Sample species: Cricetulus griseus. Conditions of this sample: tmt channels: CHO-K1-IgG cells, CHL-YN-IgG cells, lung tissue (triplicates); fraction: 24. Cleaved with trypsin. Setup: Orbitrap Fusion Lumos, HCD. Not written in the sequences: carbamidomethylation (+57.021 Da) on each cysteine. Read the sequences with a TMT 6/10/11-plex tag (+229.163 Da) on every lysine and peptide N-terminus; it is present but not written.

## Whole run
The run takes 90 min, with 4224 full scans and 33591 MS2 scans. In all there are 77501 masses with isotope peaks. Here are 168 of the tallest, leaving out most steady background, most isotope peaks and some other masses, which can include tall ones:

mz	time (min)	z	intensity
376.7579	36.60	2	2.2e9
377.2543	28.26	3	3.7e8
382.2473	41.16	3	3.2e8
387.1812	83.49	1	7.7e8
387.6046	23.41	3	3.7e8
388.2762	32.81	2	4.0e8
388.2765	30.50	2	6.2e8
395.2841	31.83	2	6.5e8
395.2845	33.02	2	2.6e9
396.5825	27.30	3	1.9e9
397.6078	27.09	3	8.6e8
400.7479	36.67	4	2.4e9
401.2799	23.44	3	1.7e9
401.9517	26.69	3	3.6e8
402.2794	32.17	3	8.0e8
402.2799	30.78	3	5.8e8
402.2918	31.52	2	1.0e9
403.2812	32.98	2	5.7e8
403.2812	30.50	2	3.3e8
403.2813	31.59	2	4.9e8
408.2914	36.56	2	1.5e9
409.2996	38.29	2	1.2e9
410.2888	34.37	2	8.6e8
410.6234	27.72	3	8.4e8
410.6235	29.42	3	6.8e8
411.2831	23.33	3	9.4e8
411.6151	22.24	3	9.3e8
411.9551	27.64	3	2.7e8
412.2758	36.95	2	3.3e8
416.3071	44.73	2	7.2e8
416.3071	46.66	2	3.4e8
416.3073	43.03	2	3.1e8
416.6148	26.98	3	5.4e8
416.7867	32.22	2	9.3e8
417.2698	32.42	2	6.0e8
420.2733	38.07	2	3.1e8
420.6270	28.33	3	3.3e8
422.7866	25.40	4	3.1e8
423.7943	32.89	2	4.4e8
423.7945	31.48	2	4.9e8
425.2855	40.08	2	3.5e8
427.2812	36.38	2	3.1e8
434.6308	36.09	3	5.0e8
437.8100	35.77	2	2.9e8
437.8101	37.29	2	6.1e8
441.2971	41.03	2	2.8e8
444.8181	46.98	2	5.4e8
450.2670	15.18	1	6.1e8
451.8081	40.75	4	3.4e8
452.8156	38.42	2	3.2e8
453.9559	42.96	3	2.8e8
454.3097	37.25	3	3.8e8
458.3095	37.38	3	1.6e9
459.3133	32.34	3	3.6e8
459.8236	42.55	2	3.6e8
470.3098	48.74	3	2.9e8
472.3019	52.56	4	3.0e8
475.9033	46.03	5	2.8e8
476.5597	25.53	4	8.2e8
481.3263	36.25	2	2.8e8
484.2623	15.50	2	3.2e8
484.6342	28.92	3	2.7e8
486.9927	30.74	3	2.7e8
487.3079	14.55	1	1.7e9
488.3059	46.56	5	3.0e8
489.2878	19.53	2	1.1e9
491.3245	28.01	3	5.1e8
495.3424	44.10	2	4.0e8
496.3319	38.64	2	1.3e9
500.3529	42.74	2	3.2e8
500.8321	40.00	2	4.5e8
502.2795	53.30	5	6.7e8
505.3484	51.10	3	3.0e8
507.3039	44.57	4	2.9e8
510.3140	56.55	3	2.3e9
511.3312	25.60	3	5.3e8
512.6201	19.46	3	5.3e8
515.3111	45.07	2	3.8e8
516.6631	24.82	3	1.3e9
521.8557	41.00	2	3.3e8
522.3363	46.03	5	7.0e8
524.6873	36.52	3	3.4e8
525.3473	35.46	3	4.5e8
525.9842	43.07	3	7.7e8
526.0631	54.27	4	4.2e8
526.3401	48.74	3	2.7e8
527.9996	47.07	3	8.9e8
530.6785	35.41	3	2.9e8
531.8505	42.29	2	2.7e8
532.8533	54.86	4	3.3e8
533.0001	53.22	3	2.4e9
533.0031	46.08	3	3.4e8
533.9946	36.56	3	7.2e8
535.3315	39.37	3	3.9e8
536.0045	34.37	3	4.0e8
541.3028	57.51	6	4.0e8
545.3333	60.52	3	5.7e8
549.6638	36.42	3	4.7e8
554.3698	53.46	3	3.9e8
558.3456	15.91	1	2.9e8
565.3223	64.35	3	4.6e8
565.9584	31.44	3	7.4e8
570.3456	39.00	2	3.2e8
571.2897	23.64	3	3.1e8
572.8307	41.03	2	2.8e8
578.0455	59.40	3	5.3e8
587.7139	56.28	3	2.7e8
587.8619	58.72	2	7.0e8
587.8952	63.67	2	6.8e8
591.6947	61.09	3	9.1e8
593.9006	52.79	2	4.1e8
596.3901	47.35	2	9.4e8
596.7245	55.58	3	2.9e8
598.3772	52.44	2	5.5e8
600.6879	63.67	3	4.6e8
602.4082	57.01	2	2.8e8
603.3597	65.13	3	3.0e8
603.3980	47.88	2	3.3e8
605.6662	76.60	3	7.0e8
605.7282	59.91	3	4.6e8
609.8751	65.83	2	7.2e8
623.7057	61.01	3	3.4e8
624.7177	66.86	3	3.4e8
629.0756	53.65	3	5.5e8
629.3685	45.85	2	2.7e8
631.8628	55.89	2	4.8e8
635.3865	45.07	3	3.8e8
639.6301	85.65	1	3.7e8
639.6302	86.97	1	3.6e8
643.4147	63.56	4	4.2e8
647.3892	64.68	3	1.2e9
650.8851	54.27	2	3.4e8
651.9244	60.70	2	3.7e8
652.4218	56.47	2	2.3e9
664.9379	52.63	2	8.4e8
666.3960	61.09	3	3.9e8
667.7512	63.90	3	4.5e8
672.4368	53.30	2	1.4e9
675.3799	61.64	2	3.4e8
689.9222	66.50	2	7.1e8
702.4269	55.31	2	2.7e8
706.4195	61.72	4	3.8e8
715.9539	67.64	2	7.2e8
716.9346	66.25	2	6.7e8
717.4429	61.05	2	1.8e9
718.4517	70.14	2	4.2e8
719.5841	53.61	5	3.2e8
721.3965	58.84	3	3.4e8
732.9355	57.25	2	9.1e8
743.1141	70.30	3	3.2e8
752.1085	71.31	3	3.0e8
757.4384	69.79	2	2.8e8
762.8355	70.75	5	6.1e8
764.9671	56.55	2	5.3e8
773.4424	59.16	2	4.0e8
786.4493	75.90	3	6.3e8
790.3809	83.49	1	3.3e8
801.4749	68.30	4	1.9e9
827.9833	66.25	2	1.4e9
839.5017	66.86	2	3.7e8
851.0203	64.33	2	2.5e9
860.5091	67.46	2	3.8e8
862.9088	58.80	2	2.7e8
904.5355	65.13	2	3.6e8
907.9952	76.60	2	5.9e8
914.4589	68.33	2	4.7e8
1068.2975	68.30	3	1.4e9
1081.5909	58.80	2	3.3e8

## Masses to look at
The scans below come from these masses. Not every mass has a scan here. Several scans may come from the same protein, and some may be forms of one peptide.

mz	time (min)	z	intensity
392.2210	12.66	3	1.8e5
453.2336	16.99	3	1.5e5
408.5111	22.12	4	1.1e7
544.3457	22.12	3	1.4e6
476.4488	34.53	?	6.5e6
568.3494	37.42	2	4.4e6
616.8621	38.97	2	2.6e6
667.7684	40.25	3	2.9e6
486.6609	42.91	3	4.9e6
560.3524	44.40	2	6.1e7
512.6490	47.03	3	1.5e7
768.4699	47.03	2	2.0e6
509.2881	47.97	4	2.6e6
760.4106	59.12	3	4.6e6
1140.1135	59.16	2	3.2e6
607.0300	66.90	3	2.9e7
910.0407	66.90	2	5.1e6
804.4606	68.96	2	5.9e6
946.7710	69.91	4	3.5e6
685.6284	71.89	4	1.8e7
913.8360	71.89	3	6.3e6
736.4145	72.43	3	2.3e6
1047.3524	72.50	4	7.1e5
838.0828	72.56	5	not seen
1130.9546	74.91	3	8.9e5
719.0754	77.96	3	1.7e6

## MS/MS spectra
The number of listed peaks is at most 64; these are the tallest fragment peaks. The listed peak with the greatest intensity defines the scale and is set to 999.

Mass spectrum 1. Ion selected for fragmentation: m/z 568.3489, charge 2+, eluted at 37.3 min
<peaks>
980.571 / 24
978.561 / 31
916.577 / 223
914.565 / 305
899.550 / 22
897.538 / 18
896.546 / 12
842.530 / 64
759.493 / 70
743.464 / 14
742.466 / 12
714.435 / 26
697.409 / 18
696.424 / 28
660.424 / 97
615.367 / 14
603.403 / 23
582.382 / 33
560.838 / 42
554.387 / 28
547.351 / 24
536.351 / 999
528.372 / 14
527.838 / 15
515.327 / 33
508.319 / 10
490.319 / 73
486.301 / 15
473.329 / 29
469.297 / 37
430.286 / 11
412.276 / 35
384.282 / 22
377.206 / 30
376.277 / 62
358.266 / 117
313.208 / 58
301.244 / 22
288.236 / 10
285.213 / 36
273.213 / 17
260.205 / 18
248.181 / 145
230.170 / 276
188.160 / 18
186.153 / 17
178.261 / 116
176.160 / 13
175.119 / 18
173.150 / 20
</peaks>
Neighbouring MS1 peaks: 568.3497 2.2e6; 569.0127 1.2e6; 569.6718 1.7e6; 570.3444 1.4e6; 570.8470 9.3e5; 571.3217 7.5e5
Sequences that fit:
1) M[Oxidation]VGIGGK: probable
Interpreted peaks:
y1 376.277
y3 490.319
y4 603.403
y5 660.424
y6 759.493
b1 377.206
y1-H2O 358.266
y6-NH3 742.466
b2-CH4SO 412.276
b3-CH4SO 469.297
b4-CH4SO 582.382
b6-CH4SO 696.424
p-CH4SO++ 536.351
tag ion 230.170

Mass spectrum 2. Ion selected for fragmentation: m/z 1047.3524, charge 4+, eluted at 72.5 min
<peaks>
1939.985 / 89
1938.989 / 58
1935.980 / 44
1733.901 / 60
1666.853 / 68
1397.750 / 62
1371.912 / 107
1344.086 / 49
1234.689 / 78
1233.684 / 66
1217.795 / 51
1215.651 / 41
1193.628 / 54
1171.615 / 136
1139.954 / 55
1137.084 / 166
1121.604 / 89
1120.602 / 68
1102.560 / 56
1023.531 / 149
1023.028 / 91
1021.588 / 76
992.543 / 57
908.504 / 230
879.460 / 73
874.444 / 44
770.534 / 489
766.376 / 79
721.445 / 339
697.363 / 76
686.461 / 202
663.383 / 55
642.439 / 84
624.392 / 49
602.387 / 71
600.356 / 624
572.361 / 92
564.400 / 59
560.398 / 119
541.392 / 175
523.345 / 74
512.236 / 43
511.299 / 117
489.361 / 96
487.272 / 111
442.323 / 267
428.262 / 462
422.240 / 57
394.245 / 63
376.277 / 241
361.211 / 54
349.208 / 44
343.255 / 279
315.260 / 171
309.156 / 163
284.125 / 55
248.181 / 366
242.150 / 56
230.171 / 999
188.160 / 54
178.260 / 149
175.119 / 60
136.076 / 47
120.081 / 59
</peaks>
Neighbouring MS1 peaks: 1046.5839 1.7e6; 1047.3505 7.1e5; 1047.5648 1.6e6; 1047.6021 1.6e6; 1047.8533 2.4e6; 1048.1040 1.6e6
Sequences that fit:
1) IVVTGNNEDISFSRPADLDLIQSTPFKPLALK: probable
Interpreted peaks:
y1 376.277
y2 489.361
y3 560.398
y5 770.534
y6++ 564.400
y8 1371.912
y8++ 686.461
b1 343.255
b2 442.323
b3 541.392
b4 642.439
b9 1171.615
b17++ 1023.028
b19++ 1137.084
b20++ 1193.628
a1 315.260
internal PAD 284.125
internal PADLD 512.236
internal PFK 602.387
F immonium 120.081
tag ion 230.171
b17++ isotope 1023.531

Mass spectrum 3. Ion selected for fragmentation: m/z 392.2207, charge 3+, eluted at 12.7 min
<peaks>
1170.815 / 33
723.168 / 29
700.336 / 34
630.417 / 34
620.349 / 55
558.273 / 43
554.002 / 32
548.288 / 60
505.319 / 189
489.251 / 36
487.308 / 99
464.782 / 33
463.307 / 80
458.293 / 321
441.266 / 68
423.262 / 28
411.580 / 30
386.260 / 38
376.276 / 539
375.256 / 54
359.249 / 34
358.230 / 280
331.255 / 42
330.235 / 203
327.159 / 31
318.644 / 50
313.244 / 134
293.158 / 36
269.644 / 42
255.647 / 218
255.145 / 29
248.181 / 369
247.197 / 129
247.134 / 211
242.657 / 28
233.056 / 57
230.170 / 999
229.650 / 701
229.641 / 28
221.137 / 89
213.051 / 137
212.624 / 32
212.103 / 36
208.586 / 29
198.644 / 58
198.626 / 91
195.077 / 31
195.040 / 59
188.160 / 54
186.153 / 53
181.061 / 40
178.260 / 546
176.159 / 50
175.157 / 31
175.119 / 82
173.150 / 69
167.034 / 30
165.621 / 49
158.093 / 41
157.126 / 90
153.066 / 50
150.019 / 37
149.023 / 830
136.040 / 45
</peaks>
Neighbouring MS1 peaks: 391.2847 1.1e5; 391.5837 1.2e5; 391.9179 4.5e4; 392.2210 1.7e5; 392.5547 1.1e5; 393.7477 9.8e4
Sequences that fit: unidentified

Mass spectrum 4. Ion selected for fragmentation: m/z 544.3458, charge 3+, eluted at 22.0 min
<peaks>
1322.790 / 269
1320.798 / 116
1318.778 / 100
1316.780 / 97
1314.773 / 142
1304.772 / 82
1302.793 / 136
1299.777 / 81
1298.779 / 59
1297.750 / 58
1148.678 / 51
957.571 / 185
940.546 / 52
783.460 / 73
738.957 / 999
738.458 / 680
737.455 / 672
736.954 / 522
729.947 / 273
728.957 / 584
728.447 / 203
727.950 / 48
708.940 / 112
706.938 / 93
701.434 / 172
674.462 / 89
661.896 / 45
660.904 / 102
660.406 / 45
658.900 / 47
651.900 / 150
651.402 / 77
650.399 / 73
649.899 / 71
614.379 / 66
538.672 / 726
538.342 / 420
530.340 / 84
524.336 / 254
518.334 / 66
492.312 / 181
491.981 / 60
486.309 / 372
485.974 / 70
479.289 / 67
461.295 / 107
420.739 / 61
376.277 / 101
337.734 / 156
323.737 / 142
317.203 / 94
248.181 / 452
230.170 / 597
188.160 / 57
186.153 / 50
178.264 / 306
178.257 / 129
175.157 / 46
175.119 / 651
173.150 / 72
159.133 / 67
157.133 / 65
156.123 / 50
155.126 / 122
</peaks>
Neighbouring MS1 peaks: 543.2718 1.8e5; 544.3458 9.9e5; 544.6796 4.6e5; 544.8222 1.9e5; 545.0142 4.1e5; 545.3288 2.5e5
Sequences that fit:
1) SKPVNKDR: probable
Interpreted peaks:
y1 175.119
y6 957.571
y6++ 479.289
b1 317.203
b2 674.462
b2++ 337.734
b7++ 728.957
y6-NH3 940.546
p-H2O+++ 538.342
p-NH3+++ 538.672
internal PVNKD 783.460
tag ion 230.170

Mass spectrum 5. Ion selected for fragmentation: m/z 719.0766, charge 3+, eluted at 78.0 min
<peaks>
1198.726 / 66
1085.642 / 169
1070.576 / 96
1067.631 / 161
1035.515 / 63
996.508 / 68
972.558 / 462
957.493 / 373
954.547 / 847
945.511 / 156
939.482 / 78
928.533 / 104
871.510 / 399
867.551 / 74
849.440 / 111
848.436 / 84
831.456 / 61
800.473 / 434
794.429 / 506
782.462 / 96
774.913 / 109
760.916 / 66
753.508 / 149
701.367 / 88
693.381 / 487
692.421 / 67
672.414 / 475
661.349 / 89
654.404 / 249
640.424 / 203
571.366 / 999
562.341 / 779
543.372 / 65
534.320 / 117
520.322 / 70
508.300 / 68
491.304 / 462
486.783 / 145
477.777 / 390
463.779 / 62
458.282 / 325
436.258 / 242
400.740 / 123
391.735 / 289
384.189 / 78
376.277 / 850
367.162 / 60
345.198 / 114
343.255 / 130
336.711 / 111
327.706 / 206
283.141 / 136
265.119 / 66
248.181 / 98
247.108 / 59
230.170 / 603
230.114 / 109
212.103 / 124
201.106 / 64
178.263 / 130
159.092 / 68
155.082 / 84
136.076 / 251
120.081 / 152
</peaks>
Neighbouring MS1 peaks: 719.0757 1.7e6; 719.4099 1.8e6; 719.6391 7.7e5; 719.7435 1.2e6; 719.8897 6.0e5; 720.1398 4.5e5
Sequences that fit:
1) DLITQATLLYTMADK: confident
Interpreted peaks:
y1 376.277
y2 491.304
y3 562.341
y4 693.381
y5 794.429
y6 957.493
y7 1070.576
b1 345.198
b2 458.282
b3 571.366
b4 672.414
b5 800.473
b6 871.510
b7 972.558
b8 1085.642
b9 1198.726
y6-H2O 939.482
b4-H2O 654.404
b5-H2O 782.462
b7-H2O 954.547
b8-H2O 1067.631
a3 543.372
internal TQ-H2O 212.103
internal TQ 230.114
internal YT-H2O 247.108
internal YT 265.119
Y immonium 136.076
tag ion 230.170

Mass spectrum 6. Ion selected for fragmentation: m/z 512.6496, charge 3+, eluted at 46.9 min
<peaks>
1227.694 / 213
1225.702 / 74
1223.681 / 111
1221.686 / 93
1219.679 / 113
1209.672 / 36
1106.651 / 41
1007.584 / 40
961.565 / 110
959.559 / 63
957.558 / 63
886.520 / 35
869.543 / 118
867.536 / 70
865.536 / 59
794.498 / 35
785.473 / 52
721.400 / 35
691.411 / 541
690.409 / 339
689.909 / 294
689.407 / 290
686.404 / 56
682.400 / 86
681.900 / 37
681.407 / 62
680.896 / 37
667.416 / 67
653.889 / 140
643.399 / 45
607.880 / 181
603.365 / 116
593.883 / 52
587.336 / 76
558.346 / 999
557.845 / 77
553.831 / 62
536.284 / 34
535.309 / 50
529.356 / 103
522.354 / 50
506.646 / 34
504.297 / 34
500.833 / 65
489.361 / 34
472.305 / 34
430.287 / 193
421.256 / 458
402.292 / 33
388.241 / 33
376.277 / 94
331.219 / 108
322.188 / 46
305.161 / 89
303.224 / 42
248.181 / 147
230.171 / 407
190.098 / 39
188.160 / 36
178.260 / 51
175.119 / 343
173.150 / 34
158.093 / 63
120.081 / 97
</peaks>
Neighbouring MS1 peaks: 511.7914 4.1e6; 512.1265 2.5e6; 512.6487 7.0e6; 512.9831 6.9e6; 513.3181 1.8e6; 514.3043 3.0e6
Sequences that fit:
1) TVVNKDVFR: confident
Interpreted peaks:
y1 175.119
y2 322.188
y3 421.256
y4 536.284
y6 1007.584
y6++ 504.297
y7 1106.651
y7++ 553.831
y8++ 603.365
b1 331.219
b2 430.287
b3 529.356
b4 643.399
b5++ 500.833
b6++ 558.346
b7++ 607.880
y1-NH3 158.093
y2-NH3 305.161
a1 303.224
a2 402.292
p-H2O+++ 506.646
internal NK 472.305
internal NKD 587.336
internal VNKD 686.404
F immonium 120.081
tag ion 230.171

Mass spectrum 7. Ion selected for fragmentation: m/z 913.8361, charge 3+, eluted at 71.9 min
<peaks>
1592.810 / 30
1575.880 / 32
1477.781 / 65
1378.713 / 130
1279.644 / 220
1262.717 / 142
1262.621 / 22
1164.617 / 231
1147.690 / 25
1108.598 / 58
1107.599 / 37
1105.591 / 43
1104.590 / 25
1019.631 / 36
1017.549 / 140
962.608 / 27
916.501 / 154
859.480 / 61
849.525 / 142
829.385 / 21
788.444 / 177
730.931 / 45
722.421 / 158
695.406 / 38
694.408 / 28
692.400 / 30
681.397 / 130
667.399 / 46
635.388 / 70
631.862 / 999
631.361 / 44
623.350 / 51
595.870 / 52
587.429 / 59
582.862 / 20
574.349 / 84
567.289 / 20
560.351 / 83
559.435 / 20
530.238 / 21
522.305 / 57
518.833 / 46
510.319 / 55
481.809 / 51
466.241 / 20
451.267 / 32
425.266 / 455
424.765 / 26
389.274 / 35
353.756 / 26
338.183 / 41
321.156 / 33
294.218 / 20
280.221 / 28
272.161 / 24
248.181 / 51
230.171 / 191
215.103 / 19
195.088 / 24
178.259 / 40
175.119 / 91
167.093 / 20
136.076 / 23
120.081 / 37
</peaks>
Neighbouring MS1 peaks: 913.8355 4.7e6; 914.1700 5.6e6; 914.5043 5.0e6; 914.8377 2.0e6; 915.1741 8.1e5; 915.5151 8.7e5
Sequences that fit:
1) KFDLGQDVVDFTGHSLALYR: confident
Interpreted peaks:
y1 175.119
y2 338.183
y3 451.267
y4 522.305
y5 635.388
y6 722.421
y7 859.480
y8 916.501
y9 1017.549
y10 1164.617
y11 1279.644
y12 1378.713
y13 1477.781
y14 1592.810
b1 587.429
b1++ 294.218
b3 849.525
b3++ 425.266
b4 962.608
b4++ 481.809
b5 1019.631
b5++ 510.319
b6 1147.690
b6++ 574.349
b7 1262.717
b7++ 631.862
b8++ 681.397
b9++ 730.931
b10 1575.880
b10++ 788.444
y2-NH3 321.156
y11-NH3 1262.621
b7-NH3++ 623.350
a1 559.435
internal GH-CO 167.093
internal GH 195.088
internal DV 215.103
internal SLA 272.161
F immonium 120.081
Y immonium 136.076
tag ion 230.171

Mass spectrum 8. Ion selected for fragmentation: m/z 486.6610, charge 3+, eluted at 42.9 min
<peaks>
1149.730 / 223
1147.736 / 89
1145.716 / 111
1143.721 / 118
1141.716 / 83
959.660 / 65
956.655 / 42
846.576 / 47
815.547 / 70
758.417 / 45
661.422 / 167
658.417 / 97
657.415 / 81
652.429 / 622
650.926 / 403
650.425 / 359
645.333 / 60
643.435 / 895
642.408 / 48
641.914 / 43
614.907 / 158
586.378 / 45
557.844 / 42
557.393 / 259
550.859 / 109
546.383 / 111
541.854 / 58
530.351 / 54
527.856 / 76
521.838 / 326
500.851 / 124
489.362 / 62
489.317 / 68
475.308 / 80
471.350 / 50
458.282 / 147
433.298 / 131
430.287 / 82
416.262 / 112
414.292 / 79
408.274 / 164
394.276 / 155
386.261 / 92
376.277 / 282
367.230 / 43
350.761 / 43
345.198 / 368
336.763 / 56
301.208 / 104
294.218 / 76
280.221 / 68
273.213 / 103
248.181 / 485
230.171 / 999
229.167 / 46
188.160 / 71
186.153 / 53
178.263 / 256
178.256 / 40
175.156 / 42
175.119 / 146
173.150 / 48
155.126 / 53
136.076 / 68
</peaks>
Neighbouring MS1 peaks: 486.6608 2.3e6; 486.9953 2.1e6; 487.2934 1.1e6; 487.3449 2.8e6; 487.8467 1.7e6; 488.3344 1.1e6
Sequences that fit:
1) DIKPGLK: confident
Interpreted peaks:
y1 376.277
y2 489.362
y3 546.383
y4 643.435
y5++ 500.851
y6++ 557.393
b1 345.198
b2 458.282
b3 815.547
b3++ 408.274
b6++ 541.854
y2-H2O 471.350
a2 430.287
tag ion 230.171

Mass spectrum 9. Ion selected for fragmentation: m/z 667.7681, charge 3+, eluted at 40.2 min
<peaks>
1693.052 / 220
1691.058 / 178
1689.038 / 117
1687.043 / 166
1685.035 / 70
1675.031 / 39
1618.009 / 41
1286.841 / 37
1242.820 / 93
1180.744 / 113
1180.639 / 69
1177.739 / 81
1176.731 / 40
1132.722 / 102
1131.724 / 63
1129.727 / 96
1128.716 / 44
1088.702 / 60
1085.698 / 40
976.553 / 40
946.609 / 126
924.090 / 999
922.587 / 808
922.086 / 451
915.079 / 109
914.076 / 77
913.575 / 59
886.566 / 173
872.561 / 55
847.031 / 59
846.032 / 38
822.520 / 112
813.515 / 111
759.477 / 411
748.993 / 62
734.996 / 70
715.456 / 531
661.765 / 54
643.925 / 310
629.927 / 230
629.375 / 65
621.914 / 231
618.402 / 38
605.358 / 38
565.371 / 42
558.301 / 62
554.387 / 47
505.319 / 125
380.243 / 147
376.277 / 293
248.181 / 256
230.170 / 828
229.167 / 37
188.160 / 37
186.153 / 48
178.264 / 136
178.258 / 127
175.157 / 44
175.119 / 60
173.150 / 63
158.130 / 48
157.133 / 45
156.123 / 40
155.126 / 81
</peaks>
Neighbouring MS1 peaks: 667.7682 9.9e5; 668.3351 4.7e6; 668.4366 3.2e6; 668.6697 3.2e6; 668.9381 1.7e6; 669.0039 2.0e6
Sequences that fit:
1) GKDIGKPIEK: confident
Interpreted peaks:
y1 376.277
y2 505.319
y3 618.402
y4 715.456
y6 1129.727
y6++ 565.371
y7 1242.820
y7++ 621.914
b3 759.477
b3++ 380.243
b4 872.561
b6 1286.841
b6++ 643.925
b8++ 748.993
b9++ 813.515
p-H2O+++ 661.765
tag ion 230.170

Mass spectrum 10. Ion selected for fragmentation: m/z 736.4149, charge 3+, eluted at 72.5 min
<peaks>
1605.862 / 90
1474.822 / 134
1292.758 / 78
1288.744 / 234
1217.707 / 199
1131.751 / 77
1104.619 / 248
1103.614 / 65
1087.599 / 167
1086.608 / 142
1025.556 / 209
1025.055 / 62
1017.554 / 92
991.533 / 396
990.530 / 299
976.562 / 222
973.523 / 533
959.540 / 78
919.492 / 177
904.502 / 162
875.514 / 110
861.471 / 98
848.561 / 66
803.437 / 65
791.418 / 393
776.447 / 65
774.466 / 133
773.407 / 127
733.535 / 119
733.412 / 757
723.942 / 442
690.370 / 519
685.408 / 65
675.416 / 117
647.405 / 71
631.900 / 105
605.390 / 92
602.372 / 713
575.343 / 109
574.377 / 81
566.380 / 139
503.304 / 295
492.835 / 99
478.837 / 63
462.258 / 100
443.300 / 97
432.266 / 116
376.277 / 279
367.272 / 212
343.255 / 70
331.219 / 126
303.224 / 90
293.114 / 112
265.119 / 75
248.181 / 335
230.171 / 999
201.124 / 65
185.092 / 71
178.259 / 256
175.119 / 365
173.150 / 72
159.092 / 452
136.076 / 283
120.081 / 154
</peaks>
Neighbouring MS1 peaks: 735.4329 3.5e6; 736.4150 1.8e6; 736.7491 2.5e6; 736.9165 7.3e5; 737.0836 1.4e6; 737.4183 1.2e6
Sequences that fit:
1) TTAVMWALQTVEKDR: confident
Interpreted peaks:
y1 175.119
y3 647.405
y4 776.447
y5 875.514
y6 976.562
y7 1104.619
y8 1217.707
y9 1288.744
y10 1474.822
y11 1605.862
y11++ 803.437
b1 331.219
b2 432.266
b3 503.304
b4 602.372
b5 733.412
b6 919.492
b7 990.530
b8 1103.614
b13++ 959.540
y7-H2O 1086.608
y7-NH3 1087.599
a1 303.224
a4 574.377
internal TV 201.124
W immonium 159.092
tag ion 230.171
Likely also present: MTLDTLSIYETPSMGLLDKK, charge 4, m/z 736.67; its peaks: y1 376.277, b2 462.258, b3 575.343, b4 690.370, y2 733.535, b5 791.418, y3 848.561, b6 904.502, b7 991.533, y6 1131.751

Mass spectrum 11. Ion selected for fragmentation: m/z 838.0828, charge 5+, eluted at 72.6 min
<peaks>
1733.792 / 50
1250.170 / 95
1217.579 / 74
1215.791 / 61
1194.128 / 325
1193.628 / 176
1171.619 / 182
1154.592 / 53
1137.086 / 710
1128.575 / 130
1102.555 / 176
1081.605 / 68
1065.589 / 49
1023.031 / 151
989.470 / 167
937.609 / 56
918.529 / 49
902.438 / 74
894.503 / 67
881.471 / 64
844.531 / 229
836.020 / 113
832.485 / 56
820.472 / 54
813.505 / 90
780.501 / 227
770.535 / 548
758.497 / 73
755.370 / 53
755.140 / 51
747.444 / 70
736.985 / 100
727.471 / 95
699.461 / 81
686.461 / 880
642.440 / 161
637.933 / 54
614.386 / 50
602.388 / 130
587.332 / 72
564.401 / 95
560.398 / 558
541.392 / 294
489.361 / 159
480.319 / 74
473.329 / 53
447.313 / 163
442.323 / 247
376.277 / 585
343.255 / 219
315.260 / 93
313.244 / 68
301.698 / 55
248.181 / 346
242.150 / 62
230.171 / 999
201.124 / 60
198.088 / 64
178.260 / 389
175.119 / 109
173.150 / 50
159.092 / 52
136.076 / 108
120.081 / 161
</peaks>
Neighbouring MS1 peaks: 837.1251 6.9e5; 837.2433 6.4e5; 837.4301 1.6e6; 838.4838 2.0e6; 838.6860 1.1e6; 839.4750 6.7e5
Same neutral mass as scan 2, in a different charge state and at about the same time. Shared peaks include scan 2's b19++, b20++, y1, y2, y3, y5, y6++ and y8++.
Sequences that fit:
1) IVVTGNNEDISFSRPADLDLIQSTPFKPLALK: confident
Interpreted peaks:
y1 376.277
y2 489.361
y3 560.398
y5 770.535
y6++ 564.401
y7++ 637.933
y8++ 686.461
y9++ 736.985
y10++ 780.501
y11++ 844.531
b1 343.255
b2 442.323
b3 541.392
b4 642.440
b5 699.461
b6 813.505
b9 1171.619
b14++ 881.471
b17++ 1023.031
b19++ 1137.086
b20++ 1193.628
b21++ 1250.170
y11-NH3++ 836.020
b9-NH3 1154.592
b19-NH3++ 1128.575
a1 315.260
internal VT 201.124
internal IQ 242.150
internal PFK 602.388
F immonium 120.081
tag ion 230.171
b20++ isotope 1194.128

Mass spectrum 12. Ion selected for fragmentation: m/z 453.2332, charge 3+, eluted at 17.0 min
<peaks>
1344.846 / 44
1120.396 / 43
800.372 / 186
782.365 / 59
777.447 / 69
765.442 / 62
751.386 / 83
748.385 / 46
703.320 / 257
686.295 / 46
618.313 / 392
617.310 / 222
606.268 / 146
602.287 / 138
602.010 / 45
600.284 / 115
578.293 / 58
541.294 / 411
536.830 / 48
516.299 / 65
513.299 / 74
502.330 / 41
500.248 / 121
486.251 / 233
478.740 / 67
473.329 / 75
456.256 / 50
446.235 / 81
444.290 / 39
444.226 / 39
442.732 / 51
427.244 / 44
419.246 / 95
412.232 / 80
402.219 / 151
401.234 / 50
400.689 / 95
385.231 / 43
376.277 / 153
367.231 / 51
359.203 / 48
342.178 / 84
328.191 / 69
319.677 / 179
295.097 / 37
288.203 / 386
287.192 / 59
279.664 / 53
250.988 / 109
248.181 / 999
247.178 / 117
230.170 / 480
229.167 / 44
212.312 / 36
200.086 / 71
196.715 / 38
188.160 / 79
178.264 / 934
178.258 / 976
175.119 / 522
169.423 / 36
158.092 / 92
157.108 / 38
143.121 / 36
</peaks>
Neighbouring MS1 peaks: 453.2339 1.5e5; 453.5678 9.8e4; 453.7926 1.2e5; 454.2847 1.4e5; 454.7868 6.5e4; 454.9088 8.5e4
Sequences that fit:
1) GDRPPCSPSR: confident
Interpreted peaks:
y1 175.119
y3 359.203
y4 446.235
y5 606.268
y6 703.320
y7 800.372
y7++ 400.689
y8++ 478.740
b1 287.192
b2 402.219
b3++ 279.664
b4++ 328.191
b7++ 500.248
y1-H2O 157.108
y1-NH3 158.092
y3-NH3 342.178
y6-NH3 686.295
y7-H2O 782.365
b3-NH3 541.294
b4-NH3++ 319.677
tag ion 230.170

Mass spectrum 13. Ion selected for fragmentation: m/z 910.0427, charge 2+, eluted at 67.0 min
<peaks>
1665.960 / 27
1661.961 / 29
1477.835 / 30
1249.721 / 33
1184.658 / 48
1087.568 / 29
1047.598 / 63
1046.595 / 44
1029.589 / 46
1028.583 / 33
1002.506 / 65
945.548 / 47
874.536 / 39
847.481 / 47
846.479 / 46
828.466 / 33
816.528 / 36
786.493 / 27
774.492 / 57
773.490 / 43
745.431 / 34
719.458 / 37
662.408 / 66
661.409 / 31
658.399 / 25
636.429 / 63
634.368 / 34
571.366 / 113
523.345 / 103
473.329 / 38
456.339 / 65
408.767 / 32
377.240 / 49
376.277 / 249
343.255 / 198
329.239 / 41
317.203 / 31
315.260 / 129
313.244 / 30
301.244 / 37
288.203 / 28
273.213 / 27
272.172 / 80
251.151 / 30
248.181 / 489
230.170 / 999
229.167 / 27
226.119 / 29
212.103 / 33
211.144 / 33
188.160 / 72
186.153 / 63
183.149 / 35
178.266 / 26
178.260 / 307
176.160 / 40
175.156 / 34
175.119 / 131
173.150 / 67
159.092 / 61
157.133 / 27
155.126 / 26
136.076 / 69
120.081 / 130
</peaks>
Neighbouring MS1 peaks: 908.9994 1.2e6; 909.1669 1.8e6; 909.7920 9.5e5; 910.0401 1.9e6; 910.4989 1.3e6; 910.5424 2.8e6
Sequences that fit:
1) LLDSSTVTHLFK: confident
Interpreted peaks:
y1 376.277
y2 523.345
y3 636.429
y4 773.490
y5 874.536
b1 343.255
b2 456.339
b3 571.366
b4 658.399
b5 745.431
b6 846.479
b7 945.548
b8 1046.595
b6-H2O 828.466
b8-H2O 1028.583
a1 315.260
F immonium 120.081
tag ion 230.170
b6 isotope 847.481

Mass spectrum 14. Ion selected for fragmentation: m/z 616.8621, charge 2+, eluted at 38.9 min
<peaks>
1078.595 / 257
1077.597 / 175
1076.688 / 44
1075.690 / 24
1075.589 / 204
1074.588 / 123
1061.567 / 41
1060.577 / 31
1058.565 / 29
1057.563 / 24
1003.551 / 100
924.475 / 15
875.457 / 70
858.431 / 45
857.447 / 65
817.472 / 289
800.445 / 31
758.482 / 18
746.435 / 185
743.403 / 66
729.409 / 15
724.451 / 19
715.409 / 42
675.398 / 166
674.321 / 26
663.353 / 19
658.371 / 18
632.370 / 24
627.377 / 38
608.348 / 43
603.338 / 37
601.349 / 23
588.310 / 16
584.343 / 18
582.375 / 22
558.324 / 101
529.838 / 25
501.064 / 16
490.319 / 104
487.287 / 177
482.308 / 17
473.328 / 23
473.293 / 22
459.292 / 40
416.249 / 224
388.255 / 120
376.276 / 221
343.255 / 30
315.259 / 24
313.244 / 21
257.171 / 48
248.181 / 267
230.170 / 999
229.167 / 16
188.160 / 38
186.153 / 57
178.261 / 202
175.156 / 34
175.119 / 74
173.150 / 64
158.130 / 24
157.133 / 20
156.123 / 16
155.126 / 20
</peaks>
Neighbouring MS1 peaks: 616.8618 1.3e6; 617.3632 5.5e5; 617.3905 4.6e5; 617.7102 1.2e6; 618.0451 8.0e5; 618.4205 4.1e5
Sequences that fit:
1) WAAGQNK: confident
Interpreted peaks:
y1 376.276
y2 490.319
y4 675.398
y5 746.435
y6 817.472
b1 416.249
b2 487.287
b3 558.324
b5 743.403
b6 857.447
y2-NH3 473.293
y3-NH3 601.349
y4-NH3 658.371
y5-NH3 729.409
y6-NH3 800.445
a1 388.255
a2 459.292
a5 715.409
p-NH3++ 608.348
tag ion 230.170

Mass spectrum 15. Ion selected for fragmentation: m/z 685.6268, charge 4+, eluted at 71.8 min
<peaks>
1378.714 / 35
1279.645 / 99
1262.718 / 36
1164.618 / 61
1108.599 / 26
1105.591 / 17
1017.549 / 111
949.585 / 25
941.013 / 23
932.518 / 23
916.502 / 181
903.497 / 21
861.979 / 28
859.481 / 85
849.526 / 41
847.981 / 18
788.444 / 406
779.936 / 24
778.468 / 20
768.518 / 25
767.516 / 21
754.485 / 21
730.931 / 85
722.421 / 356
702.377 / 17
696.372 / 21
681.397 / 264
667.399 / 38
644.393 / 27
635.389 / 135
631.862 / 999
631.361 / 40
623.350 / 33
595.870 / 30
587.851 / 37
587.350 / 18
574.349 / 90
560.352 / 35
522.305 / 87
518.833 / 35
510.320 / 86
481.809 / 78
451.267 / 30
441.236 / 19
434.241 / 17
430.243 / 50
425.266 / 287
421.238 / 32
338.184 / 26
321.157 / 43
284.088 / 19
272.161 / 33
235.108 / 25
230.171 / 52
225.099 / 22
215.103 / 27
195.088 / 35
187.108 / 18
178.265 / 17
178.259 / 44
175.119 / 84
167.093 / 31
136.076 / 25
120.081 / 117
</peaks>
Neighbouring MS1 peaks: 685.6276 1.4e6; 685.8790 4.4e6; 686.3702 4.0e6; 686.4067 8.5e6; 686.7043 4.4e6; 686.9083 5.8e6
The same neutral mass as scan 7, in a different charge state and at about the same time. The peaks in common include that scan's y5, y6, y7, y8, y9, y10, y11 and y12.
Sequences that fit:
1) KFDLGQDVVDFTGHSLALYR: confident
Interpreted peaks:
y1 175.119
y2 338.184
y3 451.267
y4 522.305
y5 635.389
y6 722.421
y7 859.481
y7++ 430.243
y8 916.502
y9 1017.549
y10 1164.618
y11 1279.645
y12 1378.714
b3 849.526
b3++ 425.266
b4++ 481.809
b5++ 510.320
b6++ 574.349
b7 1262.718
b7++ 631.862
b8++ 681.397
b9++ 730.931
b10++ 788.444
b11++ 861.979
b13++ 941.013
b15+++ 702.377
y2-NH3 321.157
y3-NH3 434.241
y7-H2O++ 421.238
b7-NH3++ 623.350
b10-NH3++ 779.936
b12-H2O++ 903.497
internal GH-CO 167.093
internal DV-CO 187.108
internal GH 195.088
internal DV 215.103
internal HS 225.099
internal SLA 272.161
F immonium 120.081
Y immonium 136.076
tag ion 230.171

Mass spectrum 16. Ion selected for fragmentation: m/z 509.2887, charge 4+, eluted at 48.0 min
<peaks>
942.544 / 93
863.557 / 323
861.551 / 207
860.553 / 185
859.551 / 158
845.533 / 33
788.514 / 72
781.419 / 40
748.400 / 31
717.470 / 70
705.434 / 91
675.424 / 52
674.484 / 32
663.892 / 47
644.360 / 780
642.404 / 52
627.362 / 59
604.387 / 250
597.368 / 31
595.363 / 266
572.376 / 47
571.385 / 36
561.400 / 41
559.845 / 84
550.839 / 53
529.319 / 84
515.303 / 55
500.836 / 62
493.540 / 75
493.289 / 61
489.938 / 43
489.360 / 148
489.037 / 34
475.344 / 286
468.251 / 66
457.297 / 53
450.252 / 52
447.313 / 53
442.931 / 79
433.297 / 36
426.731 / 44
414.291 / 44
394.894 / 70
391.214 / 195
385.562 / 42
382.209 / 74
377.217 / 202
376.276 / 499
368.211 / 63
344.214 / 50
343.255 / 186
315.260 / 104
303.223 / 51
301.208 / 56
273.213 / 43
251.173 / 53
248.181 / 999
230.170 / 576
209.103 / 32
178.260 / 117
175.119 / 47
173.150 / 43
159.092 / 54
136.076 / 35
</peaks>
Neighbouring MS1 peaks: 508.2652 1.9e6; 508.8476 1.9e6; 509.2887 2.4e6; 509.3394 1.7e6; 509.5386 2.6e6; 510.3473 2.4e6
Sequences that fit: not identified

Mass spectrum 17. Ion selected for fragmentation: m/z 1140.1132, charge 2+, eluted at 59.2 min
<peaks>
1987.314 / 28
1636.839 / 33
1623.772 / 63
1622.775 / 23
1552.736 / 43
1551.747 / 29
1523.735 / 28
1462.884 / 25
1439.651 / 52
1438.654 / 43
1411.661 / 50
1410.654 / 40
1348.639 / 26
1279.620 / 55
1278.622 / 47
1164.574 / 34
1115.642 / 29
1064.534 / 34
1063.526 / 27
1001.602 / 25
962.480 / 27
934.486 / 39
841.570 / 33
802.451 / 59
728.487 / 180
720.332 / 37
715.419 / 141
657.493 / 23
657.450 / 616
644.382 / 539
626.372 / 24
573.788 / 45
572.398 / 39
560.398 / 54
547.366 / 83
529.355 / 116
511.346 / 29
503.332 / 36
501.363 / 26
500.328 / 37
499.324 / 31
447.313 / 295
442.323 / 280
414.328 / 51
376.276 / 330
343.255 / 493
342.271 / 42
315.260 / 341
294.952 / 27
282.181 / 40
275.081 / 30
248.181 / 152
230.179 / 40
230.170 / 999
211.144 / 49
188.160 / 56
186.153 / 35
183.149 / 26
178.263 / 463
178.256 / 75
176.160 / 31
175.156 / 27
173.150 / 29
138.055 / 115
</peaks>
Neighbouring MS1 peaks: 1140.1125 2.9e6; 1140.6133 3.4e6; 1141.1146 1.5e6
Sequences that fit:
1) IVSNASCTTDCLAPLAK: confident
Interpreted peaks:
y1 376.276
y2 447.313
y3 560.398
y4 657.450
y5 728.487
y6 841.570
y7 1001.602
y13 1636.839
b1 343.255
b2 442.323
b3 529.355
b10 1278.622
b11 1438.654
b12 1551.747
b13 1622.775
b3-H2O 511.346
b4-NH3 626.372
a1 315.260
a2 414.328
a3 501.363
a11 1410.654
a12 1523.735
internal PL-CO 183.149
internal PL 211.144
internal LAP 282.181
tag ion 230.170
b10 isotope 1279.620
a11 isotope 1411.661
b11 isotope 1439.651

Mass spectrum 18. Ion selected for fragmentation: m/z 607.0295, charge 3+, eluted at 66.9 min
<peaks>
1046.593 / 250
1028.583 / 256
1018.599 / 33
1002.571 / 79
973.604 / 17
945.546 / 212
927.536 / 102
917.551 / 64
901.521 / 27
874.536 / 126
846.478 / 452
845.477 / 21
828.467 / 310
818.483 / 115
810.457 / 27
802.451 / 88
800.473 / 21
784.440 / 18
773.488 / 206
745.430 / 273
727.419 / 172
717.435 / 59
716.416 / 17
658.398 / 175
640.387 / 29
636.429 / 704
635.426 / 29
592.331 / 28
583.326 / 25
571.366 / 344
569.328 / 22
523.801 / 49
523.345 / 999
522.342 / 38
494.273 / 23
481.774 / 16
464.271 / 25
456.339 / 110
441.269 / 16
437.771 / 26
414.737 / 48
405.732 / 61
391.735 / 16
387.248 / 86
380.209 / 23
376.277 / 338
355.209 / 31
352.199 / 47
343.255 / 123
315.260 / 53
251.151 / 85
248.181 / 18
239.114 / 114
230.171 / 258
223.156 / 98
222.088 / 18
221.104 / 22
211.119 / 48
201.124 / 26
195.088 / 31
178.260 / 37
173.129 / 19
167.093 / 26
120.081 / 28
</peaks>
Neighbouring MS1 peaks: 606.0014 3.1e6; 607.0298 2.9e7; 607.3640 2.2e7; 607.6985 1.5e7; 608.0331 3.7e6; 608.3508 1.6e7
The same neutral mass as scan 13, in a different charge state and at about the same time. The peaks in common include that scan's b6, b7, b8, y1, y2, y3, y4 and y5.
Sequences that fit:
1) LLDSSTVTHLFK: confident
Interpreted peaks:
y1 376.277
y2 523.345
y3 636.429
y4 773.488
y4++ 387.248
y5 874.536
y5++ 437.771
y6 973.604
b1 343.255
b2 456.339
b3 571.366
b4 658.398
b5 745.430
b6 846.478
b7 945.546
b8 1046.593
b9++ 592.331
b4-H2O 640.387
b5-H2O 727.419
b6-H2O 828.467
b7-H2O 927.536
b8-H2O 1028.583
b9-H2O++ 583.326
a1 315.260
a5 717.435
a6 818.483
a7 917.551
a8 1018.599
internal TV-CO 173.129
internal TV 201.124
internal TH-CO 211.119
internal TH-H2O 221.104
internal HL-CO 223.156
internal TH 239.114
internal HL 251.151
internal THL 352.199
F immonium 120.081
tag ion 230.171

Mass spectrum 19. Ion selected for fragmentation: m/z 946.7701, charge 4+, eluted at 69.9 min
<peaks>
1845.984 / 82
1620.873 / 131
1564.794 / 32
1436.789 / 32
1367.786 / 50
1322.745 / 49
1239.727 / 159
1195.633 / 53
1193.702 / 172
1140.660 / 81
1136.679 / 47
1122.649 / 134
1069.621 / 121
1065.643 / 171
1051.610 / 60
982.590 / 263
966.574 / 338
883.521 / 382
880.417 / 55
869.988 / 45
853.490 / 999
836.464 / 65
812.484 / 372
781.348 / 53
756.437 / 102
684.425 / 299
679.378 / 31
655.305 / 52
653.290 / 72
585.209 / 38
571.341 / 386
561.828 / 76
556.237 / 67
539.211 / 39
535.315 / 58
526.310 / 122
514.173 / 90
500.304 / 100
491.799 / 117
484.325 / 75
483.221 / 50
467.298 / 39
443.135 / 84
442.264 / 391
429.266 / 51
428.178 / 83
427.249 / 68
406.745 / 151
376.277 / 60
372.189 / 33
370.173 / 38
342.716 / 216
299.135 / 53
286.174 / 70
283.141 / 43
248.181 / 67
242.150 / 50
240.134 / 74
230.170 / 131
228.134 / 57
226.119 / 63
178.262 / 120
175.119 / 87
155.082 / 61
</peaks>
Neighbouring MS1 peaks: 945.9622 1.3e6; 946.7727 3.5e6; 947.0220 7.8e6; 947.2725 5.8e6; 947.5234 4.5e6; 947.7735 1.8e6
Sequences that fit:
1) AQAALQAVSAVQSGNLSLPGAPSNEGAVLPGQSPVLR: confident
Interpreted peaks:
y1 175.119
y4 484.325
y7 756.437
y8 853.490
y8++ 427.249
y9 966.574
y10 1065.643
y11 1136.679
y12 1193.702
y13 1322.745
y14 1436.789
y16 1620.873
y19 1845.984
b2 429.266
b3 500.304
b4 571.341
b5 684.425
b6 812.484
b7 883.521
b8 982.590
b9 1069.621
b10 1140.660
b11 1239.727
b12 1367.786
y4-NH3 467.298
y8-NH3 836.464
b9-H2O 1051.610
b10-H2O 1122.649
internal PG 155.082
internal PGA 226.119
internal VQ 228.134
internal LQ 242.150
internal PGQ 283.141
internal PSN 299.135
internal APSN 370.173
internal VQSG 372.189
internal PSNE 428.178
internal PSNEGA 556.237
tag ion 230.170

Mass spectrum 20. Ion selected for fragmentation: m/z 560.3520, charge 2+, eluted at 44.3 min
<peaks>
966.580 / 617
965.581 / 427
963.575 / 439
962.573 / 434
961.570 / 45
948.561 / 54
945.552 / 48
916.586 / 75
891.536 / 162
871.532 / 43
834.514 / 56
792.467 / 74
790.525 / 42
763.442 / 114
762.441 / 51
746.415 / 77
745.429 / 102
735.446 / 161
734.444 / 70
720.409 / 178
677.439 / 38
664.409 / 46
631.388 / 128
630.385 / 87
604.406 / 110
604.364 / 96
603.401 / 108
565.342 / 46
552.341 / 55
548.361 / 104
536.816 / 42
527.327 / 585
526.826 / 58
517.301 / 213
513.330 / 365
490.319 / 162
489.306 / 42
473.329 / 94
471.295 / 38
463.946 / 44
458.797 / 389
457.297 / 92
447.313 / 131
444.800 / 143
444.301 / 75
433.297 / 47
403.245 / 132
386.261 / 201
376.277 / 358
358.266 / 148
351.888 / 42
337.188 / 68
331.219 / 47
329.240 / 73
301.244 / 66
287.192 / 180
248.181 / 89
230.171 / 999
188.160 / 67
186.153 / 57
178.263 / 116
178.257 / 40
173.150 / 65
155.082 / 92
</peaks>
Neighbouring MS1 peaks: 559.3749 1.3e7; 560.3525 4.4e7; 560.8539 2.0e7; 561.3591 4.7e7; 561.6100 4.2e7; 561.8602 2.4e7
Compared with scan 1, the neutral mass is about 15.99 Da lighter. Shared peaks include that scan's y1, y3 and y4.
Sequences that fit:
1) MVGIGGK: probable
Interpreted peaks:
y1 376.277
y2 433.297
y3 490.319
y4 603.401
b3 517.301
b4 630.385
y1-H2O 358.266
a3 489.306
tag ion 230.171

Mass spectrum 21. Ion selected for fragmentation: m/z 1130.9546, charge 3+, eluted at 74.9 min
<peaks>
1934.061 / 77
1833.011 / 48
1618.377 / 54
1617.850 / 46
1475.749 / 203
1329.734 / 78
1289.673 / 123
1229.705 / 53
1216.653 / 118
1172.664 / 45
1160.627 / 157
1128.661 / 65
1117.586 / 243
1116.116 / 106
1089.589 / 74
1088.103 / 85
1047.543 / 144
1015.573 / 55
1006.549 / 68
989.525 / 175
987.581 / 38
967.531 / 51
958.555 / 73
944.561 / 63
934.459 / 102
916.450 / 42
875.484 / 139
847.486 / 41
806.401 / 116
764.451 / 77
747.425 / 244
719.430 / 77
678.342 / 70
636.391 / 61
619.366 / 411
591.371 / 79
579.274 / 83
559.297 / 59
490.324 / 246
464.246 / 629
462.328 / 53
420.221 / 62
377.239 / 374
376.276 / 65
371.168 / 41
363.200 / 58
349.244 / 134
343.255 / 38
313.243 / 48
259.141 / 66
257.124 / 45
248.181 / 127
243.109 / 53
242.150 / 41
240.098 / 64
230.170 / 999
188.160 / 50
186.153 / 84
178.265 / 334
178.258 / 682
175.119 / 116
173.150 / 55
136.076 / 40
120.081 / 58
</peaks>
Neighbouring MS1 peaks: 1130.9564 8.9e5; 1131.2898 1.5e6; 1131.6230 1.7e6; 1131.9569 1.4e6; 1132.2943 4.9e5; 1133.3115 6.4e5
Sequences that fit:
1) FLEQQNQVLQTKWELLQQVDTSTR: confident
Interpreted peaks:
y1 175.119
y3 363.200
y4 464.246
y5 579.274
y6 678.342
y7 806.401
y8 934.459
y9 1047.543
y10 1160.627
y11 1289.673
y12 1475.749
y13 1833.011
y14 1934.061
y14++ 967.531
y16++ 1088.103
b1 377.239
b2 490.324
b3 619.366
b4 747.425
b5 875.484
b6 989.525
b7 1117.586
b8 1216.653
b9 1329.734
b12++ 958.555
b14++ 1116.116
b15++ 1172.664
y2-NH3 259.141
y8-H2O 916.450
a1 349.244
a2 462.328
a3 591.371
a4 719.430
a5 847.486
a7 1089.589
internal LQ 242.150
internal QN 243.109
internal QQ 257.124
internal QQN 371.168
F immonium 120.081
tag ion 230.170

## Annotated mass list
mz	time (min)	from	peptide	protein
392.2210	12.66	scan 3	no label	-
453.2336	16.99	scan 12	GDRPPCSPSR	Polypyrimidine tract-binding protein 3 (A0A061ILG7)
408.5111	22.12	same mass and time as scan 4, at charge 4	SKPVNKDR	Snrpd2
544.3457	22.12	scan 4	SKPVNKDR	Snrpd2
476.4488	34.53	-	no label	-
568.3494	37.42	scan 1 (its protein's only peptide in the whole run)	M[Oxidation]VGIGGK	Sm protein G (A0A8C2M2G5) (rests on one peptide)
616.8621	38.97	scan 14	WAAGQNK	Edf1
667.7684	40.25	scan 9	GKDIGKPIEK	Edf1
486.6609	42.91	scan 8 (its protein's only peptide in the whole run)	DIKPGLK	Nucleic acid binding protein 2 (A0A8C2MWA1) (rests on one peptide)
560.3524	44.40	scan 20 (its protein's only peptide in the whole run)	MVGIGGK	Sm protein G (A0A8C2M2G5) (rests on one peptide)
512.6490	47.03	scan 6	TVVNKDVFR	Rpl27
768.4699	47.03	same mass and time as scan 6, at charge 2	TVVNKDVFR	Rpl27
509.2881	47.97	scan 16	no label	-
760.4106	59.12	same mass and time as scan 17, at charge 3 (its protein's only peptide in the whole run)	IVSNASCTTDCLAPLAK	glyceraldehyde-3-phosphate dehydrogenase (phosphorylating) (G3HZA8) (rests on one peptide)
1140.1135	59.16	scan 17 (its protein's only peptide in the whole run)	IVSNASCTTDCLAPLAK	glyceraldehyde-3-phosphate dehydrogenase (phosphorylating) (G3HZA8) (rests on one peptide)
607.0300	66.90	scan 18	LLDSSTVTHLFK	Proteasome subunit alpha type (A0A061I019)
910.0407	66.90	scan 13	LLDSSTVTHLFK	Proteasome subunit alpha type (A0A061I019)
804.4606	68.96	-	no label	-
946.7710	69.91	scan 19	AQAALQAVSAVQSGNLSLPGAPSNEGAVLPGQSPVLR	Polypyrimidine tract-binding protein 3 (A0A061ILG7)
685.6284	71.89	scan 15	KFDLGQDVVDFTGHSLALYR	Gdi2
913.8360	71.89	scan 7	KFDLGQDVVDFTGHSLALYR	Gdi2
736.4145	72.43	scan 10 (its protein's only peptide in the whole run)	TTAVMWALQTVEKDR	Transmembrane protein 205 (G3H6A2) (rests on one peptide)
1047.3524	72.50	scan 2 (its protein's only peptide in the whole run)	IVVTGNNEDISFSRPADLDLIQSTPFKPLALK	Mff (rests on one peptide)
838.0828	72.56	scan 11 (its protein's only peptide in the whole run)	IVVTGNNEDISFSRPADLDLIQSTPFKPLALK	Mff (rests on one peptide)
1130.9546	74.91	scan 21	FLEQQNQVLQTKWELLQQVDTSTR	KRT1 of Homo sapiens (or a close relative), a contaminant
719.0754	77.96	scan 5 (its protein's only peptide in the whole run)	DLITQATLLYTMADK	Ctr9 (rests on one peptide)

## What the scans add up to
- Scans 9 and 14: 2 peptides of Endothelial differentiation-related factor 1 (Edf1, A0A3L7HDD8). These scans cover residues 44-50 and 134-143 of its 148 residues.
- Scans 12 and 19: 2 peptides of Polypyrimidine tract-binding protein 3 (H671_2g5761, A0A061ILG7). These scans cover residues 87-96 and 184-220 of its 594 residues.